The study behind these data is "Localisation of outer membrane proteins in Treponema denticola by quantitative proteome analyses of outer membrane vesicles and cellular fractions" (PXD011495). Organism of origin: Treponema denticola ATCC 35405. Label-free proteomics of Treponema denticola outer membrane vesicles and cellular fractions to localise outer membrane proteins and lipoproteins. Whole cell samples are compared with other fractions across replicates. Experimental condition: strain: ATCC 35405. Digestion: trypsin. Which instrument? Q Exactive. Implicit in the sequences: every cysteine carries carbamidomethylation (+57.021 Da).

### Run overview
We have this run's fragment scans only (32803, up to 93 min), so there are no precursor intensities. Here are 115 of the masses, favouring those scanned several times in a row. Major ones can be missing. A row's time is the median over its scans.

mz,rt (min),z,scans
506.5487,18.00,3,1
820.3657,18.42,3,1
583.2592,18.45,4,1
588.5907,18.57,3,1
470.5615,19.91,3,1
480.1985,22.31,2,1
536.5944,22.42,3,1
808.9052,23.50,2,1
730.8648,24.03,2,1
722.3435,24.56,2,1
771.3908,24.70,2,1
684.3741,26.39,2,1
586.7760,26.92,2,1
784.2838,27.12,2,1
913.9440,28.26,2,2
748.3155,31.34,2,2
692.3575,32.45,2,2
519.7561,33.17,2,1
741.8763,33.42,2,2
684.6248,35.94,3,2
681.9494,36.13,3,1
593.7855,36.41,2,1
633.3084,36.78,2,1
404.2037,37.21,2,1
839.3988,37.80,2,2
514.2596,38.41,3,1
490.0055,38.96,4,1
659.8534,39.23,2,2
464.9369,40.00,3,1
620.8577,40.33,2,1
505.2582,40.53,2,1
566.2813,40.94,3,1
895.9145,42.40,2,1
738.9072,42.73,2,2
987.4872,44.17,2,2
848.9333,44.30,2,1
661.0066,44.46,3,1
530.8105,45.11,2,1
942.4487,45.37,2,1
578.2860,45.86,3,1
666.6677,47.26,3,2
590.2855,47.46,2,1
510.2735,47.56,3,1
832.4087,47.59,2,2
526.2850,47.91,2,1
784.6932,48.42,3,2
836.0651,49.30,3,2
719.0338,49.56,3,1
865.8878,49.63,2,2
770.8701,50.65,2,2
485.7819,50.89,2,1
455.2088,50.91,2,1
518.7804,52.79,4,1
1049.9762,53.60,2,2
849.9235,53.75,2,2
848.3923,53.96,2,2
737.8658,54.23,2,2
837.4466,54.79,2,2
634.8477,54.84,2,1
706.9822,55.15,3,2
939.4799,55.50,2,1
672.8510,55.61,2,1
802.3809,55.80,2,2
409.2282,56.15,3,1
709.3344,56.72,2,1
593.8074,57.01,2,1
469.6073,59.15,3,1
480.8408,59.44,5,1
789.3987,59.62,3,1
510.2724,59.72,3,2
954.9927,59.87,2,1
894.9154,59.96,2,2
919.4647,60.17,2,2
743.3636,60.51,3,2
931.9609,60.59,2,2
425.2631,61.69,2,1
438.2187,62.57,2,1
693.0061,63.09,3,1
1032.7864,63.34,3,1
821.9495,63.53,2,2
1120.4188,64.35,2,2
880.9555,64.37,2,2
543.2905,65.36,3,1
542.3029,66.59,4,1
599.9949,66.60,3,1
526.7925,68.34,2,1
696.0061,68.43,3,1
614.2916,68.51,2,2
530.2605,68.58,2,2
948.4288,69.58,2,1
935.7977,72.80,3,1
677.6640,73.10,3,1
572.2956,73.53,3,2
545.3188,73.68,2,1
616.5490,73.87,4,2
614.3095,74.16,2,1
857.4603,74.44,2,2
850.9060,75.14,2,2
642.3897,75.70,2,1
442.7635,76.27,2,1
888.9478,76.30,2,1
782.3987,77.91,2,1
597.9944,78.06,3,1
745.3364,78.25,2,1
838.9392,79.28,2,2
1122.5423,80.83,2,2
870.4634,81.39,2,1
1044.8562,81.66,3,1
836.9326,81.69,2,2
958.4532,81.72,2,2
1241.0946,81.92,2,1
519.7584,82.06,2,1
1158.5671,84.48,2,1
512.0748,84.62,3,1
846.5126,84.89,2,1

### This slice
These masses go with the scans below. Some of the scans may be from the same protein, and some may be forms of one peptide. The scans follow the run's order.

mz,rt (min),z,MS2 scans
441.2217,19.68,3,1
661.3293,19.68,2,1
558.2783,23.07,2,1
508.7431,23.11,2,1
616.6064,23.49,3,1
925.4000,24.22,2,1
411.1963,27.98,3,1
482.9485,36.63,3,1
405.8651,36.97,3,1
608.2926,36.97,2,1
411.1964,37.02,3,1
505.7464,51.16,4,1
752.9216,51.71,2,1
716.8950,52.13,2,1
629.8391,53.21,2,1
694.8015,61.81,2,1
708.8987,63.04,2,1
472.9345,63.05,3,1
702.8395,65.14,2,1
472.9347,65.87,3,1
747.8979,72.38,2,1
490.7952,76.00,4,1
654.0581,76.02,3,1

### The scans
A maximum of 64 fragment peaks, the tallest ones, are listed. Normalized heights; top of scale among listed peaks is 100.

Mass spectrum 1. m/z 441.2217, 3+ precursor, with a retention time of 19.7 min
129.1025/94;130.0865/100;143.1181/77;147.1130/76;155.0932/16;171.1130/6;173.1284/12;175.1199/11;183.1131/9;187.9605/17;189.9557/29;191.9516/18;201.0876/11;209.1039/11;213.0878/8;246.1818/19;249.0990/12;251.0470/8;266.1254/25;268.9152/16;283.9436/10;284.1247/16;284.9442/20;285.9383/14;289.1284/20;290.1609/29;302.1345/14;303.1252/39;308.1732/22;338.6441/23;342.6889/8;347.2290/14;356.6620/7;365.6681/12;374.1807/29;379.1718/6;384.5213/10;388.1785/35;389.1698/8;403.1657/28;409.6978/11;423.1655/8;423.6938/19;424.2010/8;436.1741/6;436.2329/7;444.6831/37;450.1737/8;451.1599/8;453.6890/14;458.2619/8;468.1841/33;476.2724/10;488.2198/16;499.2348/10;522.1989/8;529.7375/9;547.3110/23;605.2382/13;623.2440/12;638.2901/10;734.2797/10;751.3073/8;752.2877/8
Identified fragments:
130.0865: y1-NH3
129.1025: y1-H2O
143.1181: a2
147.1130: y1
388.1785: b7^2
468.1841: int. HQSD
290.1609: b3-H2O
266.1254: int. HQ
547.3110: y5
308.1732: b3
246.1818: y2
423.6938: b8^2
488.2198: b9^2
284.1247: int. AET-H2O
347.2290: y3
302.1345: int. AET
209.1039: int. HA
201.0876: int. AE
499.2348: y9-NH3^2
638.2901: b6
476.2724: y4
384.5213: y10^3
529.7375: b10-H2O^2
458.2619: y4-H2O
342.6889: y6^2
436.2329: b4
379.1718: b7-H2O^2
171.1130: b2
Plausible peptides: {"GLHQSDHAETVK": "near certain"}
Source protein: Peptide methionine sulfoxide reductase MsrA (msrA, Q73PT7)

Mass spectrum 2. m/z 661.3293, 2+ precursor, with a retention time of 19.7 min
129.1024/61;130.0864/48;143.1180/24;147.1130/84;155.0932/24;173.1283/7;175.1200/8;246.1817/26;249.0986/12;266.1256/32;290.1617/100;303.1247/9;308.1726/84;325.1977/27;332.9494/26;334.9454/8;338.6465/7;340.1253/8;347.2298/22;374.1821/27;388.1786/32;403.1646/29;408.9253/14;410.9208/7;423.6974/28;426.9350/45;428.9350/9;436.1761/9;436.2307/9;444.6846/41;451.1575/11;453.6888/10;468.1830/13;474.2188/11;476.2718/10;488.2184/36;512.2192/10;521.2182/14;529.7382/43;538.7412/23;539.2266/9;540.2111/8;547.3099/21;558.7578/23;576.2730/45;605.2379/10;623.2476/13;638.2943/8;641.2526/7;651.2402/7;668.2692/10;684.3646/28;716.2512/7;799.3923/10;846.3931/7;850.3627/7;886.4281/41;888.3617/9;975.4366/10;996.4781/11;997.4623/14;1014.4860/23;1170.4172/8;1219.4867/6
Same neutral mass as scan 1, in a different charge state and at about the same time. The peaks in common include that scan's b7^2, b8^2, b9^2, y1, y2, y3, y4 and y5.
Identified fragments:
290.1617: b3-H2O
147.1130: y1
308.1726: b3
129.1024: y1-H2O
130.0864: y1-NH3
576.2730: y10^2
529.7382: b10-H2O^2
886.4281: y8
488.2184: b9^2
266.1256: int. HQ
388.1786: b7^2
423.6974: b8^2
684.3646: y6
246.1817: y2
143.1180: a2
538.7412: b10^2
1014.4860: y9
347.2298: y3
547.3099: y5
997.4623: y9-NH3
468.1830: int. HQSD
996.4781: y9-H2O
799.3923: y7
476.2718: y4
975.4366: b9
436.2307: b4
638.2943: b6
340.1253: int. SDH
846.3931: b8
Plausible peptides: {"GLHQSDHAETVK": "near certain"}
Source protein: Peptide methionine sulfoxide reductase MsrA (msrA, Q73PT7)

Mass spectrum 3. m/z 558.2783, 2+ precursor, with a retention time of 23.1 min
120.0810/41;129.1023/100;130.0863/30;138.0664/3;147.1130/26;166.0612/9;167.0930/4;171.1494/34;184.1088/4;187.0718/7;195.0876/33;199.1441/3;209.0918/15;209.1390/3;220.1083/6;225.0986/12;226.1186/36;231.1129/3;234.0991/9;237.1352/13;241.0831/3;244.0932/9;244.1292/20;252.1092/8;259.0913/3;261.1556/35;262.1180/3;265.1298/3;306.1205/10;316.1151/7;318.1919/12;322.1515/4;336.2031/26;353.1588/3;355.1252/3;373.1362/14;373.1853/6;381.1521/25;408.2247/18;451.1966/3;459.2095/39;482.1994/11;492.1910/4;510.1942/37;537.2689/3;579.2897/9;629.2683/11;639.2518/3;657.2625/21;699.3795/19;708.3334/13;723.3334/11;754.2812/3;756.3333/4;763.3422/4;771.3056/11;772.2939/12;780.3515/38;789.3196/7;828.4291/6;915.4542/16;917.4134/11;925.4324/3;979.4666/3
Identified fragments:
129.1023: y1-H2O
120.0810: imm(F)
459.2095: y8^2
780.3515: y7
261.1556: y2
171.1494: a2
195.0876: int. HG
130.0863: y1-NH3
147.1130: y1
336.2031: b3
381.1521: int. HGGE
244.1292: y2-NH3
408.2247: y3
373.1362: int. GGEE
237.1352: int. VH
708.3334: b7
318.1919: b3-H2O
723.3334: y6
917.4134: y8
244.0932: int. GGE
579.2897: b6
252.1092: int. HGG
187.0718: int. GE
316.1151: int. GEE
167.0930: int. HG-CO
259.0913: int. EE
241.0831: int. EE-H2O
262.1180: int. FN
209.1390: int. VH-CO
199.1441: b2
537.2689: y4
Plausible peptides: {"VVHGGEEFNK": "near certain"}
Source protein: Acetate kinase (ackA, Q73P66)

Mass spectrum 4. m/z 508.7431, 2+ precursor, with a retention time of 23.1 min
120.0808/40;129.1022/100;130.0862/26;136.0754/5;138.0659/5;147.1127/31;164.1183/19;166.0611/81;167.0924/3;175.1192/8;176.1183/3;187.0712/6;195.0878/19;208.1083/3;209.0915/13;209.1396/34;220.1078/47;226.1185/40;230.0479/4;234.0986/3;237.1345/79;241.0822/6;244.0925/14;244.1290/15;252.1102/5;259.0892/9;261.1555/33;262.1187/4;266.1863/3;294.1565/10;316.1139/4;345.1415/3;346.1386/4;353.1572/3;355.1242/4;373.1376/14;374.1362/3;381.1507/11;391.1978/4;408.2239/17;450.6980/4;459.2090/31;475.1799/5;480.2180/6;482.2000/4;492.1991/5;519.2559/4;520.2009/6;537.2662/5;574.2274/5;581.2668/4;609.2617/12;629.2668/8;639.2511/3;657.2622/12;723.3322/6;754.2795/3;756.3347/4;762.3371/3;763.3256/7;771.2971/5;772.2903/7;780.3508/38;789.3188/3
Compared with scan 3, this peptide measures about 99.07 Da lighter. The peaks in common include that scan's y1, y2, y3, y4, y6, y7 and y8^2. Shifted by that mass: scan 3's b3 to 237.1345 (b2 here), b6 to 480.2180 (b5 here), b7 to 609.2617 (b6 here).
Identified fragments:
129.1022: y1-H2O
237.1345: b2
120.0808: imm(F)
780.3508: y7
209.1396: a2
261.1555: y2
147.1127: y1
459.2090: y8^2
130.0862: y1-NH3
195.0878: int. HG
408.2239: y3
244.1290: y2-NH3
373.1376: int. GGEE
244.0925: int. GGE
609.2617: b6
381.1507: int. HGGE
294.1565: b3
763.3256: y7-NH3
187.0712: int. GE
480.2180: b5
723.3322: y6
520.2009: int. EEFN
537.2662: y4
252.1102: int. HGG
519.2559: y4-H2O
262.1187: int. FN
450.6980: y8-NH3^2
756.3347: b7
316.1139: int. GEE
581.2668: a6
391.1978: y3-NH3
762.3371: y7-H2O
167.0924: int. HG-CO
Plausible peptides: {"VHGGEEFNK": "near certain"}
Source protein: Acetate kinase (ackA, Q73P66)

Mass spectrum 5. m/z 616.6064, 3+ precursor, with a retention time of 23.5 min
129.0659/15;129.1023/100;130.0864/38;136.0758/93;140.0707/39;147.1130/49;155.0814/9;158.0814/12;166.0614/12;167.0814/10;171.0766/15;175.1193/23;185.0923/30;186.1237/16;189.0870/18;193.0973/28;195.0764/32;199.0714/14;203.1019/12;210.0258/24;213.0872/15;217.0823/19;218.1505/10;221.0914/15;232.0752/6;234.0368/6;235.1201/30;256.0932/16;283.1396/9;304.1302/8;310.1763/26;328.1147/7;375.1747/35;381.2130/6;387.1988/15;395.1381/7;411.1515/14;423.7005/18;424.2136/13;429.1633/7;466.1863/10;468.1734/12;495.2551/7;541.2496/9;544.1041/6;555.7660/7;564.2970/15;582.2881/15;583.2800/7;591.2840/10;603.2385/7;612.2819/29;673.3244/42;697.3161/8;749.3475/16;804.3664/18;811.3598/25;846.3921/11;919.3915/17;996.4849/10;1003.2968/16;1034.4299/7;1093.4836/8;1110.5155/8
Identified fragments:
129.1023: y1-H2O
136.0758: imm(Y)
147.1130: y1
130.0864: y1-NH3
310.1763: y2
811.3598: y7
213.0872: b2-H2O
582.2881: y5
424.2136: y3
203.1019: a2
591.2840: y11^2
996.4849: y9
283.1396: y5-NH3^2
697.3161: y6
1110.5155: y10
1093.4836: y10-NH3
429.1633: b4-H2O
495.2551: y4
328.1147: b3-H2O
555.7660: y10^2
Plausible peptides: {"ETDTGYANGKNDSANYK": "near certain"}
Source protein: Peptide methionine sulfoxide reductase MsrA (msrA, Q73PT7)
Probable second peptide in the scan: AGADDMGTQPDR [z=2] - b2 129.0659, y1 175.1193, y3 387.1988, y6 673.3244, y7 804.3664, y8 919.3915

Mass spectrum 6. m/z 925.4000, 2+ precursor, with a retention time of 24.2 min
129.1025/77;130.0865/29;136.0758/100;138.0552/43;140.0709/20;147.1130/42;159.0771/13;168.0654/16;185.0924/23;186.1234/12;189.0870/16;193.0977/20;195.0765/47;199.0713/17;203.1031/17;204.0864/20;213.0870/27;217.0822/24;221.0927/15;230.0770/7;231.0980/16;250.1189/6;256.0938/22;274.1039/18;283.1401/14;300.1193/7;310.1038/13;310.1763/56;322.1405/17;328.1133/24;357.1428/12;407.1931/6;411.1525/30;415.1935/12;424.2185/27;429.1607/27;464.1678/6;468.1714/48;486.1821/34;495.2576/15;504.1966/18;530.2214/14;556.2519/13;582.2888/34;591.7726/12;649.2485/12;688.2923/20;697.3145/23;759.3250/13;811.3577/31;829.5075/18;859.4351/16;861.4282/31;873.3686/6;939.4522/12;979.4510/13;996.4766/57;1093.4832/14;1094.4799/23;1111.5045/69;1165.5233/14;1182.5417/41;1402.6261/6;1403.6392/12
Identified fragments:
136.0758: imm(Y)
129.1025: y1-H2O
1111.5045: y10
996.4766: y9
310.1763: y2
147.1130: y1
1182.5417: y11
486.1821: b5-H2O
582.2888: y5
811.3577: y7
130.0865: y1-NH3
424.2185: y3
213.0870: b2-H2O
429.1607: b4-H2O
328.1133: b3-H2O
217.0822: int. TD
1094.4799: y10-NH3
697.3145: y6
256.0938: int. DTG-H2O
193.0977: int. GY-CO
504.1966: b5
274.1039: int. DTG
322.1405: int. TGY
203.1031: a2
199.0713: int. TD-H2O
189.0870: int. TD-CO
231.0980: b2
495.2576: y4
221.0927: int. GY
1165.5233: y11-NH3
1093.4832: y10-H2O
979.4510: y9-NH3
556.2519: y10^2
159.0771: int. TG
649.2485: b6-H2O
415.1935: int. N(deam)GKN
939.4522: y8
591.7726: y11^2
1403.6392: y13 13C
186.1234: int. GK
230.0770: int. ND
1402.6261: y13
407.1931: y3-NH3
Plausible peptides: {"ETDTGYAN(deam)GKNDSANYK isolated at M+1": "very likely"}
Source protein: Peptide methionine sulfoxide reductase MsrA (msrA, Q73PT7)

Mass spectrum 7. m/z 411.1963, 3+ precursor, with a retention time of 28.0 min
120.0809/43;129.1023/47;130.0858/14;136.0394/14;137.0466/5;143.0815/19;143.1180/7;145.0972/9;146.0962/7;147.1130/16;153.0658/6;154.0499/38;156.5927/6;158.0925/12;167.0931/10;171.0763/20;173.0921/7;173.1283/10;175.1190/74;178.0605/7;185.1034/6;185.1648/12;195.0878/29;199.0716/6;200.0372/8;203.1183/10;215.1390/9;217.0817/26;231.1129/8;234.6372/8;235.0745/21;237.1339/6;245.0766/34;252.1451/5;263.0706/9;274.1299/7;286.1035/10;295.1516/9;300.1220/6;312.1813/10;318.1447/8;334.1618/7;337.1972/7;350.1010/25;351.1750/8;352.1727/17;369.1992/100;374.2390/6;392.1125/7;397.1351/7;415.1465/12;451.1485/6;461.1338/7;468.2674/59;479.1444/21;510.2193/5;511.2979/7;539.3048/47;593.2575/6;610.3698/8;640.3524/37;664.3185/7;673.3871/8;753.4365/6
Identified fragments:
369.1992: y3
175.1190: y1
468.2674: y4
539.3048: y5
640.3524: y6
245.0766: int. DE
195.0878: int. GH
217.0817: int. DE-CO
350.1010: b3
235.0745: b2
479.1444: b4
171.0763: b2-CH4SO
352.1727: y3-NH3
158.0925: y1-NH3
415.1465: b4-CH4SO
286.1035: b3-CH4SO
312.1813: y2
167.0931: int. GH-CO
263.0706: int. M(ox)D
295.1516: y2-NH3
145.0972: int. TA-CO
215.1390: int. IT
234.6372: y4^2
173.0921: int. TA
461.1338: b4-H2O
392.1125: int. M(ox)DE
753.4365: y7
451.1485: a4
156.5927: y2^2
185.1034: y3^2
Plausible peptides: {"SM(ox)DEITAVGHR": "near certain"}
Source protein: Acetate kinase (ackA, Q73P66)

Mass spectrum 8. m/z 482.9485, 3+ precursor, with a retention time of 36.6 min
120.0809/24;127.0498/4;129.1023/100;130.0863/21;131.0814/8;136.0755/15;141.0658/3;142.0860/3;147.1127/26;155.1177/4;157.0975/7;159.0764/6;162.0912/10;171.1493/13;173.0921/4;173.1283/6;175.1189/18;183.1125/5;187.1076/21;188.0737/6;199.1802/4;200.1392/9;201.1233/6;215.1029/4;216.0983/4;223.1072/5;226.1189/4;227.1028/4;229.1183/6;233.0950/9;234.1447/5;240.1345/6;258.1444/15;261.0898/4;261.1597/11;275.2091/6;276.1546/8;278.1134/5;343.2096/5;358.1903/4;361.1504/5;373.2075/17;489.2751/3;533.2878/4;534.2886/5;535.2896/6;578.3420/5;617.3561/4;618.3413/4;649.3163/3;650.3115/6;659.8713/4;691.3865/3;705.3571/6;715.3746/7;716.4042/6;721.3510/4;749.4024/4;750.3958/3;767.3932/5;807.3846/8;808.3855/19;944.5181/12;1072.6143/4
Identified fragments:
129.1023: y1-H2O
147.1127: y1
130.0863: y1-NH3
136.0755: imm(Y)
258.1444: y2-H2O
276.1546: y2
578.3420: y10^2
1072.6143: b9
659.8713: y11^2
Plausible peptides: {"KYSRPIVVEVEK": "near certain"}
Source protein: Peptide methionine sulfoxide reductase MsrA (msrA, Q73PT7)

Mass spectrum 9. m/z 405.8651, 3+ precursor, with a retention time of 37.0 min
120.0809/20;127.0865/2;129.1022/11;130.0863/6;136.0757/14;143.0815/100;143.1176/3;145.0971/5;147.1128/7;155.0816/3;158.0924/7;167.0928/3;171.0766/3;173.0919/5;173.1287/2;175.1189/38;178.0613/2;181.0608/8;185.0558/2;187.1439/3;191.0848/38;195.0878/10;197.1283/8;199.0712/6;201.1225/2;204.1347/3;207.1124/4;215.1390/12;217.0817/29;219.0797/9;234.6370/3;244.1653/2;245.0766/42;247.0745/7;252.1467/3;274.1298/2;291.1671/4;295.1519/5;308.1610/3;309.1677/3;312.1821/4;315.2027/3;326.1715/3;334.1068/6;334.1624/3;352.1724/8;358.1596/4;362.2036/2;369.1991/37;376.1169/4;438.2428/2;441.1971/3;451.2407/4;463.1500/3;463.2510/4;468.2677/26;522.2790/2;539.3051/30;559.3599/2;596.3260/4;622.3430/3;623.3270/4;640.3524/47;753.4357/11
Against scan 7, the neutral mass is about 15.99 Da lighter. Recurring here: that scan's y1, y3, y4, y4^2, y5, y6 and y7. Moved by the same mass: that scan's b2 to 219.0797, b3 to 334.1068, b4 to 463.1500.
Identified fragments:
640.3524: y6
245.0766: int. DE
175.1189: y1
191.0848: a2
369.1991: y3
539.3051: y5
217.0817: int. DE-CO
468.2677: y4
215.1390: int. IT
753.4357: y7
195.0878: int. GH
219.0797: b2
352.1724: y3-NH3
197.1283: int. IT-H2O
247.0745: int. MD
158.0924: y1-NH3
334.1068: b3
145.0971: int. TA-CO
295.1519: y2-NH3
173.0919: int. TA
623.3270: y6-NH3
451.2407: y4-NH3
358.1596: int. DEI
376.1169: int. MDE
463.1500: b4
167.0928: int. GH-CO
187.1439: int. IT-CO
155.0816: int. TA-H2O
622.3430: y6-H2O
234.6370: y4^2
522.2790: y5-NH3
Plausible peptides: {"SMDEITAVGHR": "near certain"}
Source protein: Acetate kinase (ackA, Q73P66)

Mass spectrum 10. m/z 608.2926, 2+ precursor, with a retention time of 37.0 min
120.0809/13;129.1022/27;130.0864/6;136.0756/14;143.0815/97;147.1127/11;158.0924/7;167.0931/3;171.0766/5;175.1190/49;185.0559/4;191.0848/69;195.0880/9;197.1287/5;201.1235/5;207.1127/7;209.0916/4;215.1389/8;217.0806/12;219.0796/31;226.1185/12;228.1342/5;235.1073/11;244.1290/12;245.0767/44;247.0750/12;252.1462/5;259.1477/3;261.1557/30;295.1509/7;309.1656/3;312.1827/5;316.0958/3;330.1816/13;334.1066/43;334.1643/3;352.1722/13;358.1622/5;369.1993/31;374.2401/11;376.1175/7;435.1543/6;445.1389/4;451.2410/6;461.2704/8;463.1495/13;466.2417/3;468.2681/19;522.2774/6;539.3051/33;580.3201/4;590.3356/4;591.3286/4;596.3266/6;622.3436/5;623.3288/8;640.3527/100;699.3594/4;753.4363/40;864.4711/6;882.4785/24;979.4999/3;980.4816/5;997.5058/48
Same neutral mass as scan 9, in a different charge state and at about the same time. Shared peaks include that scan's b3, b4, y1, y3, y4, y5, y6 and y7.
Identified fragments:
640.3527: y6
191.0848: a2
175.1190: y1
997.5058: y9
245.0767: int. DE
334.1066: b3
753.4363: y7
539.3051: y5
219.0796: b2
369.1993: y3
882.4785: y8
468.2681: y4
352.1722: y3-NH3
463.1495: b4
247.0750: int. MD
217.0806: int. DE-CO
195.0880: int. GH
623.3288: y6-NH3
215.1389: int. IT
158.0924: y1-NH3
295.1509: y2-NH3
376.1175: int. MDE
435.1543: a4
451.2410: y4-NH3
864.4711: y8-H2O
522.2774: y5-NH3
622.3436: y6-H2O
980.4816: y9-NH3
358.1622: int. DEI
197.1287: int. IT-H2O
228.1342: int. AVG
445.1389: b4-H2O
979.4999: y9-H2O
316.0958: b3-H2O
167.0931: int. GH-CO
Plausible peptides: {"SMDEITAVGHR": "near certain"}
Source protein: Acetate kinase (ackA, Q73P66)

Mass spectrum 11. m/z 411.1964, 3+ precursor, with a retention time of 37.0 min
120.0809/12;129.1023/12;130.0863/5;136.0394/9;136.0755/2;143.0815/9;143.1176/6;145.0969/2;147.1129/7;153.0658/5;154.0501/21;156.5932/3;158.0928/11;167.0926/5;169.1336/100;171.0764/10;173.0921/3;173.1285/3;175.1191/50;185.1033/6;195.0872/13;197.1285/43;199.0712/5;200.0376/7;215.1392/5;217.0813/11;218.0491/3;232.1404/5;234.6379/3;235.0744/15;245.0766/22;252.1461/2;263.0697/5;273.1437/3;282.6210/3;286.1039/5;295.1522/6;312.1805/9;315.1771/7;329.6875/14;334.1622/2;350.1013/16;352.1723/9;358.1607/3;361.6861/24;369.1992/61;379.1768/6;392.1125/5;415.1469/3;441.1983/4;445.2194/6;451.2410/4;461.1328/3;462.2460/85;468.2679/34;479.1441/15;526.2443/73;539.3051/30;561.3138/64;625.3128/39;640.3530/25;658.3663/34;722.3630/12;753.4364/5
The same precursor as scan 7, but 9 min later. Recurring here: scan 7's y2^2, y3, y3^2, y4, y4^2, y5, y6 and y7.
Identified fragments:
369.1992: y3
175.1191: y1
468.2679: y4
539.3051: y5
640.3530: y6
350.1013: b3
235.0744: b2
479.1441: b4
158.0928: y1-NH3
171.0764: b2-CH4SO
352.1723: y3-NH3
312.1805: y2
185.1033: y3^2
295.1522: y2-NH3
392.1125: int. M(ox)DE
753.4364: y7
286.1039: b3-CH4SO
451.2410: y4-NH3
156.5932: y2^2
415.1469: b4-CH4SO
358.1607: int. DEI
234.6379: y4^2
461.1328: b4-H2O
Plausible peptides: {"SM(ox)DEITAVGHR": "near certain"}
Source protein: Acetate kinase (ackA, Q73P66)

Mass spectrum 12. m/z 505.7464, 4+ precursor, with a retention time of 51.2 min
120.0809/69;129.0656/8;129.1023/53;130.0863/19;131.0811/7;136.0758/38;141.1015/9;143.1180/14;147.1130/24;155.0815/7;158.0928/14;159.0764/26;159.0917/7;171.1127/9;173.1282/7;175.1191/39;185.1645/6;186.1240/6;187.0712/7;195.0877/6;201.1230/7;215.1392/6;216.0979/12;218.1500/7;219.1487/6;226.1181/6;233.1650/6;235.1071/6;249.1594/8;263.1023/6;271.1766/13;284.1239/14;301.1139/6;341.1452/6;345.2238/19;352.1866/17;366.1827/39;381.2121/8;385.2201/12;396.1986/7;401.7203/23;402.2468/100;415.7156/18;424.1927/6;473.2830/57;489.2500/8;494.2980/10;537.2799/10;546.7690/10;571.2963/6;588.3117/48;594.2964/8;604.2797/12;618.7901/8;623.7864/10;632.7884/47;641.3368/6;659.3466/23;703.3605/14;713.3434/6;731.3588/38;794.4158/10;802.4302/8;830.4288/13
Identified fragments:
402.2468: y4
120.0809: imm(F)
473.2830: y5
588.3117: y6
632.7884: b13^2
175.1191: y1
366.1827: b8^2
731.3588: b8
159.0764: b2
659.3466: y7
345.2238: y3
415.7156: b9^2
284.1239: int. PAD
703.3605: a8
158.0928: y1-NH3
143.1180: int. LG-CO
830.4288: b9
271.1766: y2-NH3
216.0979: b3
385.2201: y4-NH3
604.2797: b12^2
623.7864: b13-H2O^2
546.7690: b11^2
537.2799: b6
171.1127: int. LG
489.2500: b10^2
594.2964: b7
802.4302: a9
129.0656: int. GA
187.0712: int. AD
396.1986: a5
155.0815: int. GP
131.0811: a2
226.1181: int. GPA
713.3434: b8-H2O
424.1927: b5
195.0877: int. GH
301.1139: int. DAGG
341.1452: int. DGPA
641.3368: y7-H2O
235.1071: int. FD-CO
263.1023: int. FD
Plausible peptides: {"TGGAHLGHVFDDGPADAGGLR": "near certain"}
Source protein: Peptide methionine sulfoxide reductase MsrA (msrA, Q73PT7)

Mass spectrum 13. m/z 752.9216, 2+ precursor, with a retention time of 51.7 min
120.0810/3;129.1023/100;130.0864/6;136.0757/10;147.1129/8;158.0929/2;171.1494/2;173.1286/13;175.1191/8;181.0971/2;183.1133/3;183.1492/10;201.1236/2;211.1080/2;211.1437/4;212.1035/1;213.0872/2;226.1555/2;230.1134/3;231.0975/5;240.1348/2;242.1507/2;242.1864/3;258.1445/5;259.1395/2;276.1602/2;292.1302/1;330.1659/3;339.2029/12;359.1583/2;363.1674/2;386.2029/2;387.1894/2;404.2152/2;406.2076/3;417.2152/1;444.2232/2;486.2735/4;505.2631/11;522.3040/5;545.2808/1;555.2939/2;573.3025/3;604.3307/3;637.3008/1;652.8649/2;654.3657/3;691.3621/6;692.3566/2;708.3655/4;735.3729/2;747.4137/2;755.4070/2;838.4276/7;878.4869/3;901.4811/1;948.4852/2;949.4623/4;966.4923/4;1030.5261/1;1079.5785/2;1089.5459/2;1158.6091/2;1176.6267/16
Identified fragments:
129.1023: y1-H2O
1176.6267: y10
173.1286: a2
339.2029: int. PIQ
505.2631: y4
147.1129: y1
838.4276: y7
130.0864: y1-NH3
691.3621: y6
258.1445: y2-H2O
486.2735: int. PIQF
949.4623: y8-NH3
966.4923: y8
604.3307: y5
120.0810: imm(F)
573.3025: int. PIQFS
183.1133: b2-H2O
1158.6091: y10-H2O
387.1894: y3-NH3
201.1236: b2
1079.5785: y9
386.2029: y3-H2O
404.2152: y3
948.4852: y8-H2O
652.8649: y11^2
363.1674: int. QFS
359.1583: int. TQE
Plausible peptides: {"SLKPIQFSVTQEK": "near certain"}
Source protein: Peptide methionine sulfoxide reductase MsrA (msrA, Q73PT7)

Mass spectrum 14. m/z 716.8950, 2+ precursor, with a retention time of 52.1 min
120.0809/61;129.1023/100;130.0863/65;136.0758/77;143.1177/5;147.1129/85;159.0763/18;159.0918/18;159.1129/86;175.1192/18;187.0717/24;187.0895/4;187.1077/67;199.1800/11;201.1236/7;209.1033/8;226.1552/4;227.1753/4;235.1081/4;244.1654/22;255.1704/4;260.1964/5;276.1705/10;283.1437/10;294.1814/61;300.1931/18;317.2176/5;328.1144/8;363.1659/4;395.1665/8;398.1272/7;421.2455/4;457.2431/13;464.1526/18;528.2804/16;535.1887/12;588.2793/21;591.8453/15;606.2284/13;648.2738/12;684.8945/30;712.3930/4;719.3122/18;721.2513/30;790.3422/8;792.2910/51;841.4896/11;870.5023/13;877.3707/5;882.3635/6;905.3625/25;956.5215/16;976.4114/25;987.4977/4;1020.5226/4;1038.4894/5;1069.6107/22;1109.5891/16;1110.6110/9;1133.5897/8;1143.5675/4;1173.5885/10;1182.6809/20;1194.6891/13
Identified fragments:
129.1023: y1-H2O
159.1129: a2
147.1129: y1
187.1077: b2
130.0863: y1-NH3
684.8945: p-CH4SO^2
1182.6809: y11-CH4SO
300.1931: b3
1109.5891: b11-CH4SO
956.5215: y9-CH4SO
841.4896: y8-CH4SO
1173.5885: b11
1133.5897: y10
317.2176: y3
260.1964: y2
1020.5226: y9
Plausible peptides: {"SVLLDDRVM(ox)AGIK": "near certain"}
Source protein: Acetate kinase (ackA, Q73P66)

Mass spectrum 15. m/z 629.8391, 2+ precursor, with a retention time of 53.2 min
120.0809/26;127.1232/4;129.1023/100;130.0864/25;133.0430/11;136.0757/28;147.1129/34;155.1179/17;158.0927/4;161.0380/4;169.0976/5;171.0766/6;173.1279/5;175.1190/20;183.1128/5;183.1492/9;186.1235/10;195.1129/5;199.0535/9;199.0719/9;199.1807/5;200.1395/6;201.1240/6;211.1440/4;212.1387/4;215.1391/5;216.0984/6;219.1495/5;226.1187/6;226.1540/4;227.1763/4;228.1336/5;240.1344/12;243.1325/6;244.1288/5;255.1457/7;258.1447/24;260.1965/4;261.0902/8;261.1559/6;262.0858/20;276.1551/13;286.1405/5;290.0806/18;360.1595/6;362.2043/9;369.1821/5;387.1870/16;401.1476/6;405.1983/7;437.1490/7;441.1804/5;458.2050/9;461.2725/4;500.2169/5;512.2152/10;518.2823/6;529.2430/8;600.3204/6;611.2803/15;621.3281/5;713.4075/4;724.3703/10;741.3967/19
Identified fragments:
129.1023: y1-H2O
147.1129: y1
130.0864: y1-NH3
258.1447: y2-H2O
741.3967: b7
155.1179: b1
387.1870: y3-H2O
611.2803: b6-NH3
276.1551: y2
724.3703: b7-NH3
512.2152: b5-NH3
458.2050: b4
529.2430: b5
405.1983: y3
518.2823: y4
621.3281: p-NH3^2
195.1129: b2-NH3
286.1405: int. DAV
441.1804: b4-NH3
713.4075: y6-NH3
127.1232: a1
212.1387: b2
Plausible peptides: {"(+26)-KGMDAVLIEEK": "very likely"}
Source protein: Acetate kinase (ackA, Q73P66)

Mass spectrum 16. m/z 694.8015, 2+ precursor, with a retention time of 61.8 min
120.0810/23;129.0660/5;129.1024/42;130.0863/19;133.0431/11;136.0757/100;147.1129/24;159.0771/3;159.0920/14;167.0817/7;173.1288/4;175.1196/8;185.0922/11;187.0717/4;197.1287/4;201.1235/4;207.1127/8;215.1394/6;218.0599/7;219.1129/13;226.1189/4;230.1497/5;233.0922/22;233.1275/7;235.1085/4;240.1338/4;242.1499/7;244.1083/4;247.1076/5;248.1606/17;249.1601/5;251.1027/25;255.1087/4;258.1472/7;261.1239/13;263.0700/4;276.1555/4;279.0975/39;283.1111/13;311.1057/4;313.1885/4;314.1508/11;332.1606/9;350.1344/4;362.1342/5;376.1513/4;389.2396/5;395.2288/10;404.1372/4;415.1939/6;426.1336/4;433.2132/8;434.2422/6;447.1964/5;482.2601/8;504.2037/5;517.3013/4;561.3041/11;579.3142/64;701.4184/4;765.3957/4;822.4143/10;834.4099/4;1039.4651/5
Identified fragments:
136.0757: imm(Y)
579.3142: y5
129.1024: y1-H2O
279.0975: b2
251.1027: a2
147.1129: y1
120.0810: imm(F)
130.0863: y1-NH3
248.1606: y2
159.0920: imm(W)
314.1508: int. PSF-H2O
133.0431: imm(C(cam))
185.0922: int. PS
561.3041: y5-H2O
822.4143: y7
395.2288: y3
332.1606: int. PSF
482.2601: y4
207.1127: int. SF-CO
218.0599: int. GC
167.0817: int. PS-H2O
129.0660: int. AG
1039.4651: y9
230.1497: y2-H2O
765.3957: y6
187.0717: int. DA
244.1083: int. GW
404.1372: int. CGW
350.1344: b3
235.1085: int. SF
159.0771: int. DA-CO
Plausible peptides: {"YDAGCGWPSFTK": "near certain"}
Source protein: Peptide methionine sulfoxide reductase MsrA (msrA, Q73PT7)

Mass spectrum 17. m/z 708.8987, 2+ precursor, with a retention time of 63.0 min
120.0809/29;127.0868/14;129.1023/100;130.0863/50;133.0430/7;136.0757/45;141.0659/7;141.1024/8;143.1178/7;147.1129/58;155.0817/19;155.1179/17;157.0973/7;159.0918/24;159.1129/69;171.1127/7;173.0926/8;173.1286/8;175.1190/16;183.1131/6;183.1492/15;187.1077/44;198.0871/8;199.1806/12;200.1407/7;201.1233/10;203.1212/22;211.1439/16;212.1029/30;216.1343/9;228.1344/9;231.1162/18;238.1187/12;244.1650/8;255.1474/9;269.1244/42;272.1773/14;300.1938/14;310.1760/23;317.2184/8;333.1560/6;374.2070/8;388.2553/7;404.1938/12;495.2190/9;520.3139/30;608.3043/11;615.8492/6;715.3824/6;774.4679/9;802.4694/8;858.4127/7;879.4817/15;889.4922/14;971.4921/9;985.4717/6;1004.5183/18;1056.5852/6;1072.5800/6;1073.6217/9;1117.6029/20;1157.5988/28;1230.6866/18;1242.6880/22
Relative to scan 14, the neutral mass is about 15.99 Da lighter. The peaks in common include scan 14's b2, b3, y1 and y3. Shifted by that mass: scan 14's b11 to 1157.5988, y9 to 1004.5183, y10 to 1117.6029.
Identified fragments:
129.1023: y1-H2O
159.1129: a2
147.1129: y1
130.0863: y1-NH3
187.1077: b2
1157.5988: b11
1117.6029: y10
1230.6866: y11
1004.5183: y9
300.1938: b3
889.4922: y8
774.4679: y7
317.2184: y3
388.2553: y4
615.8492: y11^2
Plausible peptides: {"SVLLDDRVMAGIK": "near certain"}
Source protein: Acetate kinase (ackA, Q73P66)

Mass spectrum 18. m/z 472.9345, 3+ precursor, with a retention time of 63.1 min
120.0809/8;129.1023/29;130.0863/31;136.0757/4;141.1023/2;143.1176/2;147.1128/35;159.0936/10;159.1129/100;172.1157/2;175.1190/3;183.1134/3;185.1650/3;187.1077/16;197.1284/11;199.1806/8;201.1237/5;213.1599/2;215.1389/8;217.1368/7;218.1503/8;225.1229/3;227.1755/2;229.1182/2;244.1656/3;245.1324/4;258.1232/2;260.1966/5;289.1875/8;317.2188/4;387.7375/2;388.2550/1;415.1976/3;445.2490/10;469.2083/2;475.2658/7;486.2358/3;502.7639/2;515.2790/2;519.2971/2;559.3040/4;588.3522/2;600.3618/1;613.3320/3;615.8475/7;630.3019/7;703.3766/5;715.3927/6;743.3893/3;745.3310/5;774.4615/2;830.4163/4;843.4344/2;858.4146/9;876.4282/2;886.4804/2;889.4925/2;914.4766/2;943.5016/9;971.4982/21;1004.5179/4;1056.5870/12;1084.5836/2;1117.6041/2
Same neutral mass as scan 17, at another charge and at about the same time. Recurring here: scan 17's y1, y3, y4, y7, y8, y9, y10 and y11^2.
Identified fragments:
159.1129: y3^2
147.1128: y1
130.0863: y1-NH3
129.1023: y1-H2O
187.1077: b2
445.2490: y8^2
199.1806: int. LL-CO
615.8475: y11^2
260.1966: y2
201.1237: int. LD-CO
559.3040: y10^2
1004.5179: y9
317.2188: y3
185.1650: int. VL-CO
387.7375: y7^2
213.1599: int. VL
515.2790: b9^2
502.7639: y9^2
1117.6041: y10
227.1755: int. LL
889.4925: y8
229.1182: int. LD
519.2971: y5
774.4615: y7
388.2550: y4
Plausible peptides: {"SVLLDDRVMAGIK": "near certain"}
Source protein: Acetate kinase (ackA, Q73P66)

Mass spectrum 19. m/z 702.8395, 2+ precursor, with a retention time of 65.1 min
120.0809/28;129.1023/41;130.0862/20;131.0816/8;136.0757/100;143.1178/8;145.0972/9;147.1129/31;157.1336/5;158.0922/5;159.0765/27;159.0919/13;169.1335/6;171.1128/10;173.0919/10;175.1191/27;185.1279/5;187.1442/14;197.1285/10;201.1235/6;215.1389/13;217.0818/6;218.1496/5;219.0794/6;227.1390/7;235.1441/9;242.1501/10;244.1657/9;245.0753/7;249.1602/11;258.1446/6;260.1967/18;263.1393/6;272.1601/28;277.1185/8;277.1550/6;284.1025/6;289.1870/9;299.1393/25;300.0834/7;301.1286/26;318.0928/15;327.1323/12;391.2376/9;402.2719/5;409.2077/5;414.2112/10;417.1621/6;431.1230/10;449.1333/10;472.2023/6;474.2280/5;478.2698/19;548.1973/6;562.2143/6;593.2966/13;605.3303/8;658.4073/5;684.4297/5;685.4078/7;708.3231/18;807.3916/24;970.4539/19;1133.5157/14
Identified fragments:
136.0757: imm(Y)
129.1023: y1-H2O
147.1129: y1
272.1601: b3
159.0765: b2
299.1393: int. YY-CO
807.3916: y7
130.0862: y1-NH3
970.4539: y8
478.2698: y4
708.3231: y6
260.1967: y2
318.0928: int. DDS
1133.5157: y9
593.2966: y5
327.1323: int. YY
249.1602: int. IY-CO
171.1128: int. GI
449.1333: int. DDSM
244.1657: a3
235.1441: int. YV-CO
391.2376: y3
143.1178: int. GI-CO
131.0816: a2
300.0834: int. DDS-H2O
277.1550: int. IY
263.1393: int. YV
417.1621: int. VDDS
219.0794: int. SM
Plausible peptides: {"TGIYYVDDSMIK": "near certain"}
Source protein: Peptide methionine sulfoxide reductase MsrA (msrA, Q73PT7)

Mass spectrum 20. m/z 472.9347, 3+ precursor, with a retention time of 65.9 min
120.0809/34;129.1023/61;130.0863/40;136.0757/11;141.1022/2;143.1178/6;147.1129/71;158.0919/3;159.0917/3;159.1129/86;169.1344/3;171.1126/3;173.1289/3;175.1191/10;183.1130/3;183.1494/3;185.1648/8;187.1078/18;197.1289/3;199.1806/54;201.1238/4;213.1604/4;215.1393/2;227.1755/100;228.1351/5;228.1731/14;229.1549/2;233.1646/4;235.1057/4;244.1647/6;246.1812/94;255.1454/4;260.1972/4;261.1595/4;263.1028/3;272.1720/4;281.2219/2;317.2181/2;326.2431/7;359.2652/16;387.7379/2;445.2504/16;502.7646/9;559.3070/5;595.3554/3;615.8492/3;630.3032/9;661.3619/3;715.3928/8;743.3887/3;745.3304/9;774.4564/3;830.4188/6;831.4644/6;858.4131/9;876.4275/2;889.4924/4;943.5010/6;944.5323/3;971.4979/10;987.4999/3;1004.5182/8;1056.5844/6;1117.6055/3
Same neutral mass as scan 17, at another charge, but 3 min later. Shared peaks include scan 17's b2, y1, y3, y8, y9, y10 and y11^2.
Identified fragments:
159.1129: y3^2
147.1129: y1
129.1023: y1-H2O
130.0863: y1-NH3
187.1078: b2
445.2504: y8^2
502.7646: y9^2
1004.5182: y9
326.2431: int. VLL
559.3070: y10^2
260.1972: y2
889.4924: y8
615.8492: y11^2
1117.6055: y10
987.4999: y9-NH3
387.7379: y7^2
317.2181: y3
Plausible peptides: {"SVLLDDRVMAGIK": "near certain"}
Source protein: Acetate kinase (ackA, Q73P66)

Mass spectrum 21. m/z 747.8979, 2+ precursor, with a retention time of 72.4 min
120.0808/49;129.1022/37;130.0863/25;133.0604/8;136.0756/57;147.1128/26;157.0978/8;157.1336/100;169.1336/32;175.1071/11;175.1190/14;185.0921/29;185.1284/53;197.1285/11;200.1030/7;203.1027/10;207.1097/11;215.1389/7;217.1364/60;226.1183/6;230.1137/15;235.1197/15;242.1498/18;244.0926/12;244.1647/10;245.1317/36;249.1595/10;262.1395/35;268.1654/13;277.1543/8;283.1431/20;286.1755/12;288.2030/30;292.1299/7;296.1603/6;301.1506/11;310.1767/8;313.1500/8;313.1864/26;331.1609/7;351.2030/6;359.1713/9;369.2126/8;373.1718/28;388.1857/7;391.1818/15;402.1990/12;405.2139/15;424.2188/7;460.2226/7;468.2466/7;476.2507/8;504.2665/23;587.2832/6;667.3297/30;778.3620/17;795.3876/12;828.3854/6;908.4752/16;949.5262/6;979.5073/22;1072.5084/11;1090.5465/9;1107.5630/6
Identified fragments:
157.1336: a2
136.0756: imm(Y)
185.1284: b2
129.1022: y1-H2O
262.1395: y2
667.3297: y5
185.0921: int. TT-H2O
373.1718: y3-H2O
313.1864: int. QAL
147.1128: y1
130.0863: y1-NH3
504.2665: y4
979.5073: y8
242.1498: int. LQ
778.3620: y6-NH3
908.4752: y7
391.1818: y3
405.2139: int. LQY
230.1137: int. TQ
268.1654: b3-H2O
795.3876: y6
402.1990: int. TTQA
286.1755: b3
197.1285: int. IT-H2O
301.1506: int. TQA
175.1071: int. TT-CO
203.1027: int. TT
249.1595: int. YL-CO
1090.5465: y9-NH3
476.2507: int. ALQY
369.2126: b4-H2O
277.1543: int. YL
313.1500: int. TTQ-H2O
200.1030: int. QA
292.1299: int. QY
215.1389: int. IT
331.1609: int. TTQ
1107.5630: y9
Plausible peptides: {"AITTQALQYLEDK isolated at M+1": "near certain"}
Source protein: Peptide methionine sulfoxide reductase MsrA (msrA, Q73PT7)

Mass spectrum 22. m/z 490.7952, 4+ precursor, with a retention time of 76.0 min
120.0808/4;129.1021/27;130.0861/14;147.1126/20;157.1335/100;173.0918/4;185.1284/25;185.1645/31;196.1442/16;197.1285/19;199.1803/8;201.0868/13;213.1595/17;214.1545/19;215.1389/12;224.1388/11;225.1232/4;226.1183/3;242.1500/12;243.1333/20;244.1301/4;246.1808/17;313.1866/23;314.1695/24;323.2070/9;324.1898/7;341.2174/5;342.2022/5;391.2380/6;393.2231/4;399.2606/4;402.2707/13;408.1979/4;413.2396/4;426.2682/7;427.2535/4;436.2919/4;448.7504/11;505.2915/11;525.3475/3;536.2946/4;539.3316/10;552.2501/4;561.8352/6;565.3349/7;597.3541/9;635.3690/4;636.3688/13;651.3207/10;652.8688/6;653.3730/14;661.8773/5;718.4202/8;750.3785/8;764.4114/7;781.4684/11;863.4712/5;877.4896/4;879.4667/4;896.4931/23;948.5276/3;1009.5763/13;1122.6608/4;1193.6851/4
Identified fragments:
157.1335: a2
185.1645: int. LV-CO
129.1021: y1-H2O
185.1284: b2
314.1695: int. LEA
313.1866: b3
896.4931: y8
243.1333: int. LE
147.1126: y1
214.1545: int. IQ-CO
246.1808: y2
213.1595: int. LV
130.0861: y1-NH3
653.3730: y6
1009.5763: y9
402.2707: y4
201.0868: int. EA
242.1500: int. IQ
215.1389: int. LE-CO
448.7504: y8^2
781.4684: y7
505.2915: y9^2
539.3316: y5
597.3541: y11^2
718.4202: y13^2
324.1898: int. VLE-H2O
426.2682: b4
561.8352: y10^2
652.8688: y12-H2O^2
391.2380: y7^2
342.2022: int. VLE
341.2174: int. QLV
661.8773: y12^2
408.1979: int. NHGV
879.4667: y8-NH3
173.0918: int. EA-CO
427.2535: int. LEAL
1122.6608: y10
413.2396: int. VLEA
225.1232: int. LE-H2O
393.2231: int. HGVV
244.1301: int. DK
Plausible peptides: {"AIQLVLEALIDKNHGVVK": "near certain"}
Source protein: Acetate kinase (ackA, Q73P66)

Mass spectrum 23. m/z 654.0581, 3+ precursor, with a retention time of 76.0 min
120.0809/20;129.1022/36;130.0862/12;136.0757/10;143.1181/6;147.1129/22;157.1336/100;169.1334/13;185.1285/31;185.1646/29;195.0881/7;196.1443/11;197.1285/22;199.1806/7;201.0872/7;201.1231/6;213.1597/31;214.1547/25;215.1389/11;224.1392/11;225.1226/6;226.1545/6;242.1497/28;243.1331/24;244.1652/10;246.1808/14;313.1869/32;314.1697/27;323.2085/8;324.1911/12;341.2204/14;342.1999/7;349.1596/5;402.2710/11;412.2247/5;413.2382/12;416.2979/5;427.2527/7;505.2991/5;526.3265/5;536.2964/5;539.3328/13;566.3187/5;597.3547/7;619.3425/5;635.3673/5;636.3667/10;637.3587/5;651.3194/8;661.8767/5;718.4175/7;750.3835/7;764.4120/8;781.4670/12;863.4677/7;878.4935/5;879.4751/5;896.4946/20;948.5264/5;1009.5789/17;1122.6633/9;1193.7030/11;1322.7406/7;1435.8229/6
The same neutral mass as scan 22, at another charge and at about the same time. Shared peaks include that scan's y5, y7, y8, y9, y10, y11^2, y12^2 and y13^2.
Identified fragments:
157.1336: a2
129.1022: y1-H2O
313.1869: b3
213.1597: int. LV
185.1285: b2
185.1646: int. LV-CO
242.1497: int. IQ
314.1697: int. LEA
214.1547: int. IQ-CO
243.1331: int. LE
147.1129: y1
896.4946: y8
1009.5789: y9
341.2204: int. QLV
246.1808: y2
539.3328: y5
781.4670: y7
324.1911: int. VLE-H2O
130.0862: y1-NH3
413.2382: int. VLEA
1193.7030: y11
402.2710: y4
215.1389: int. LE-CO
1122.6633: y10
427.2527: int. LEAL
718.4175: y13^2
342.1999: int. VLE
201.0872: int. EA
597.3547: y11^2
195.0881: int. HG
1322.7406: y12
225.1226: int. LE-H2O
1435.8229: y13
879.4751: y8-NH3
661.8767: y12^2
Plausible peptides: {"AIQLVLEALIDKNHGVVK": "near certain"}
Source protein: Acetate kinase (ackA, Q73P66)

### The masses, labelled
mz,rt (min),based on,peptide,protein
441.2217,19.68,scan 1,GLHQSDHAETVK,msrA
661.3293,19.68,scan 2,GLHQSDHAETVK,msrA
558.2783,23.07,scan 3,VVHGGEEFNK,ackA
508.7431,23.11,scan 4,VHGGEEFNK,ackA
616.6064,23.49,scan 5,ETDTGYANGKNDSANYK,msrA
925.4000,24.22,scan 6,ETDTGYAN(deam)GKNDSANYK isolated at M+1,msrA
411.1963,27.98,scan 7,SM(ox)DEITAVGHR,ackA
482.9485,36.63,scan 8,KYSRPIVVEVEK,msrA
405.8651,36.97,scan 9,SMDEITAVGHR,ackA
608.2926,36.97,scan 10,SMDEITAVGHR,ackA
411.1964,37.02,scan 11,SM(ox)DEITAVGHR,ackA
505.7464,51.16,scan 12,TGGAHLGHVFDDGPADAGGLR,msrA
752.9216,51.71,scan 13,SLKPIQFSVTQEK,msrA
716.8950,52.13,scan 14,SVLLDDRVM(ox)AGIK,ackA
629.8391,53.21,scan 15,(+26)-KGMDAVLIEEK,ackA
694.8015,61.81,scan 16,YDAGCGWPSFTK,msrA
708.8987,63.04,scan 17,SVLLDDRVMAGIK,ackA
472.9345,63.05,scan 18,SVLLDDRVMAGIK,ackA
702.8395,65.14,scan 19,TGIYYVDDSMIK,msrA
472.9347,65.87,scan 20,SVLLDDRVMAGIK,ackA
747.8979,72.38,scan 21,AITTQALQYLEDK isolated at M+1,msrA
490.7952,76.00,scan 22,AIQLVLEALIDKNHGVVK,ackA
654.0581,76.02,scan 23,AIQLVLEALIDKNHGVVK,ackA

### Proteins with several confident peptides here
- Scans 1, 2, 5, 6, 8, 12, 13, 16, 19 and 21: 8 peptides of Peptide methionine sulfoxide reductase MsrA (msrA, Q73PT7). These scans cover residues 27-55, 94-105, 117-128, 179-191, 226-250 and 263-283 of its 317 residues.
- Scans 3, 4, 7, 9, 10, 11, 14, 15, 17, 18, 20, 22 and 23: 6 peptides of Acetate kinase (ackA, Q73P66). These scans cover residues 46-56 and 63-114 of its 397 residues.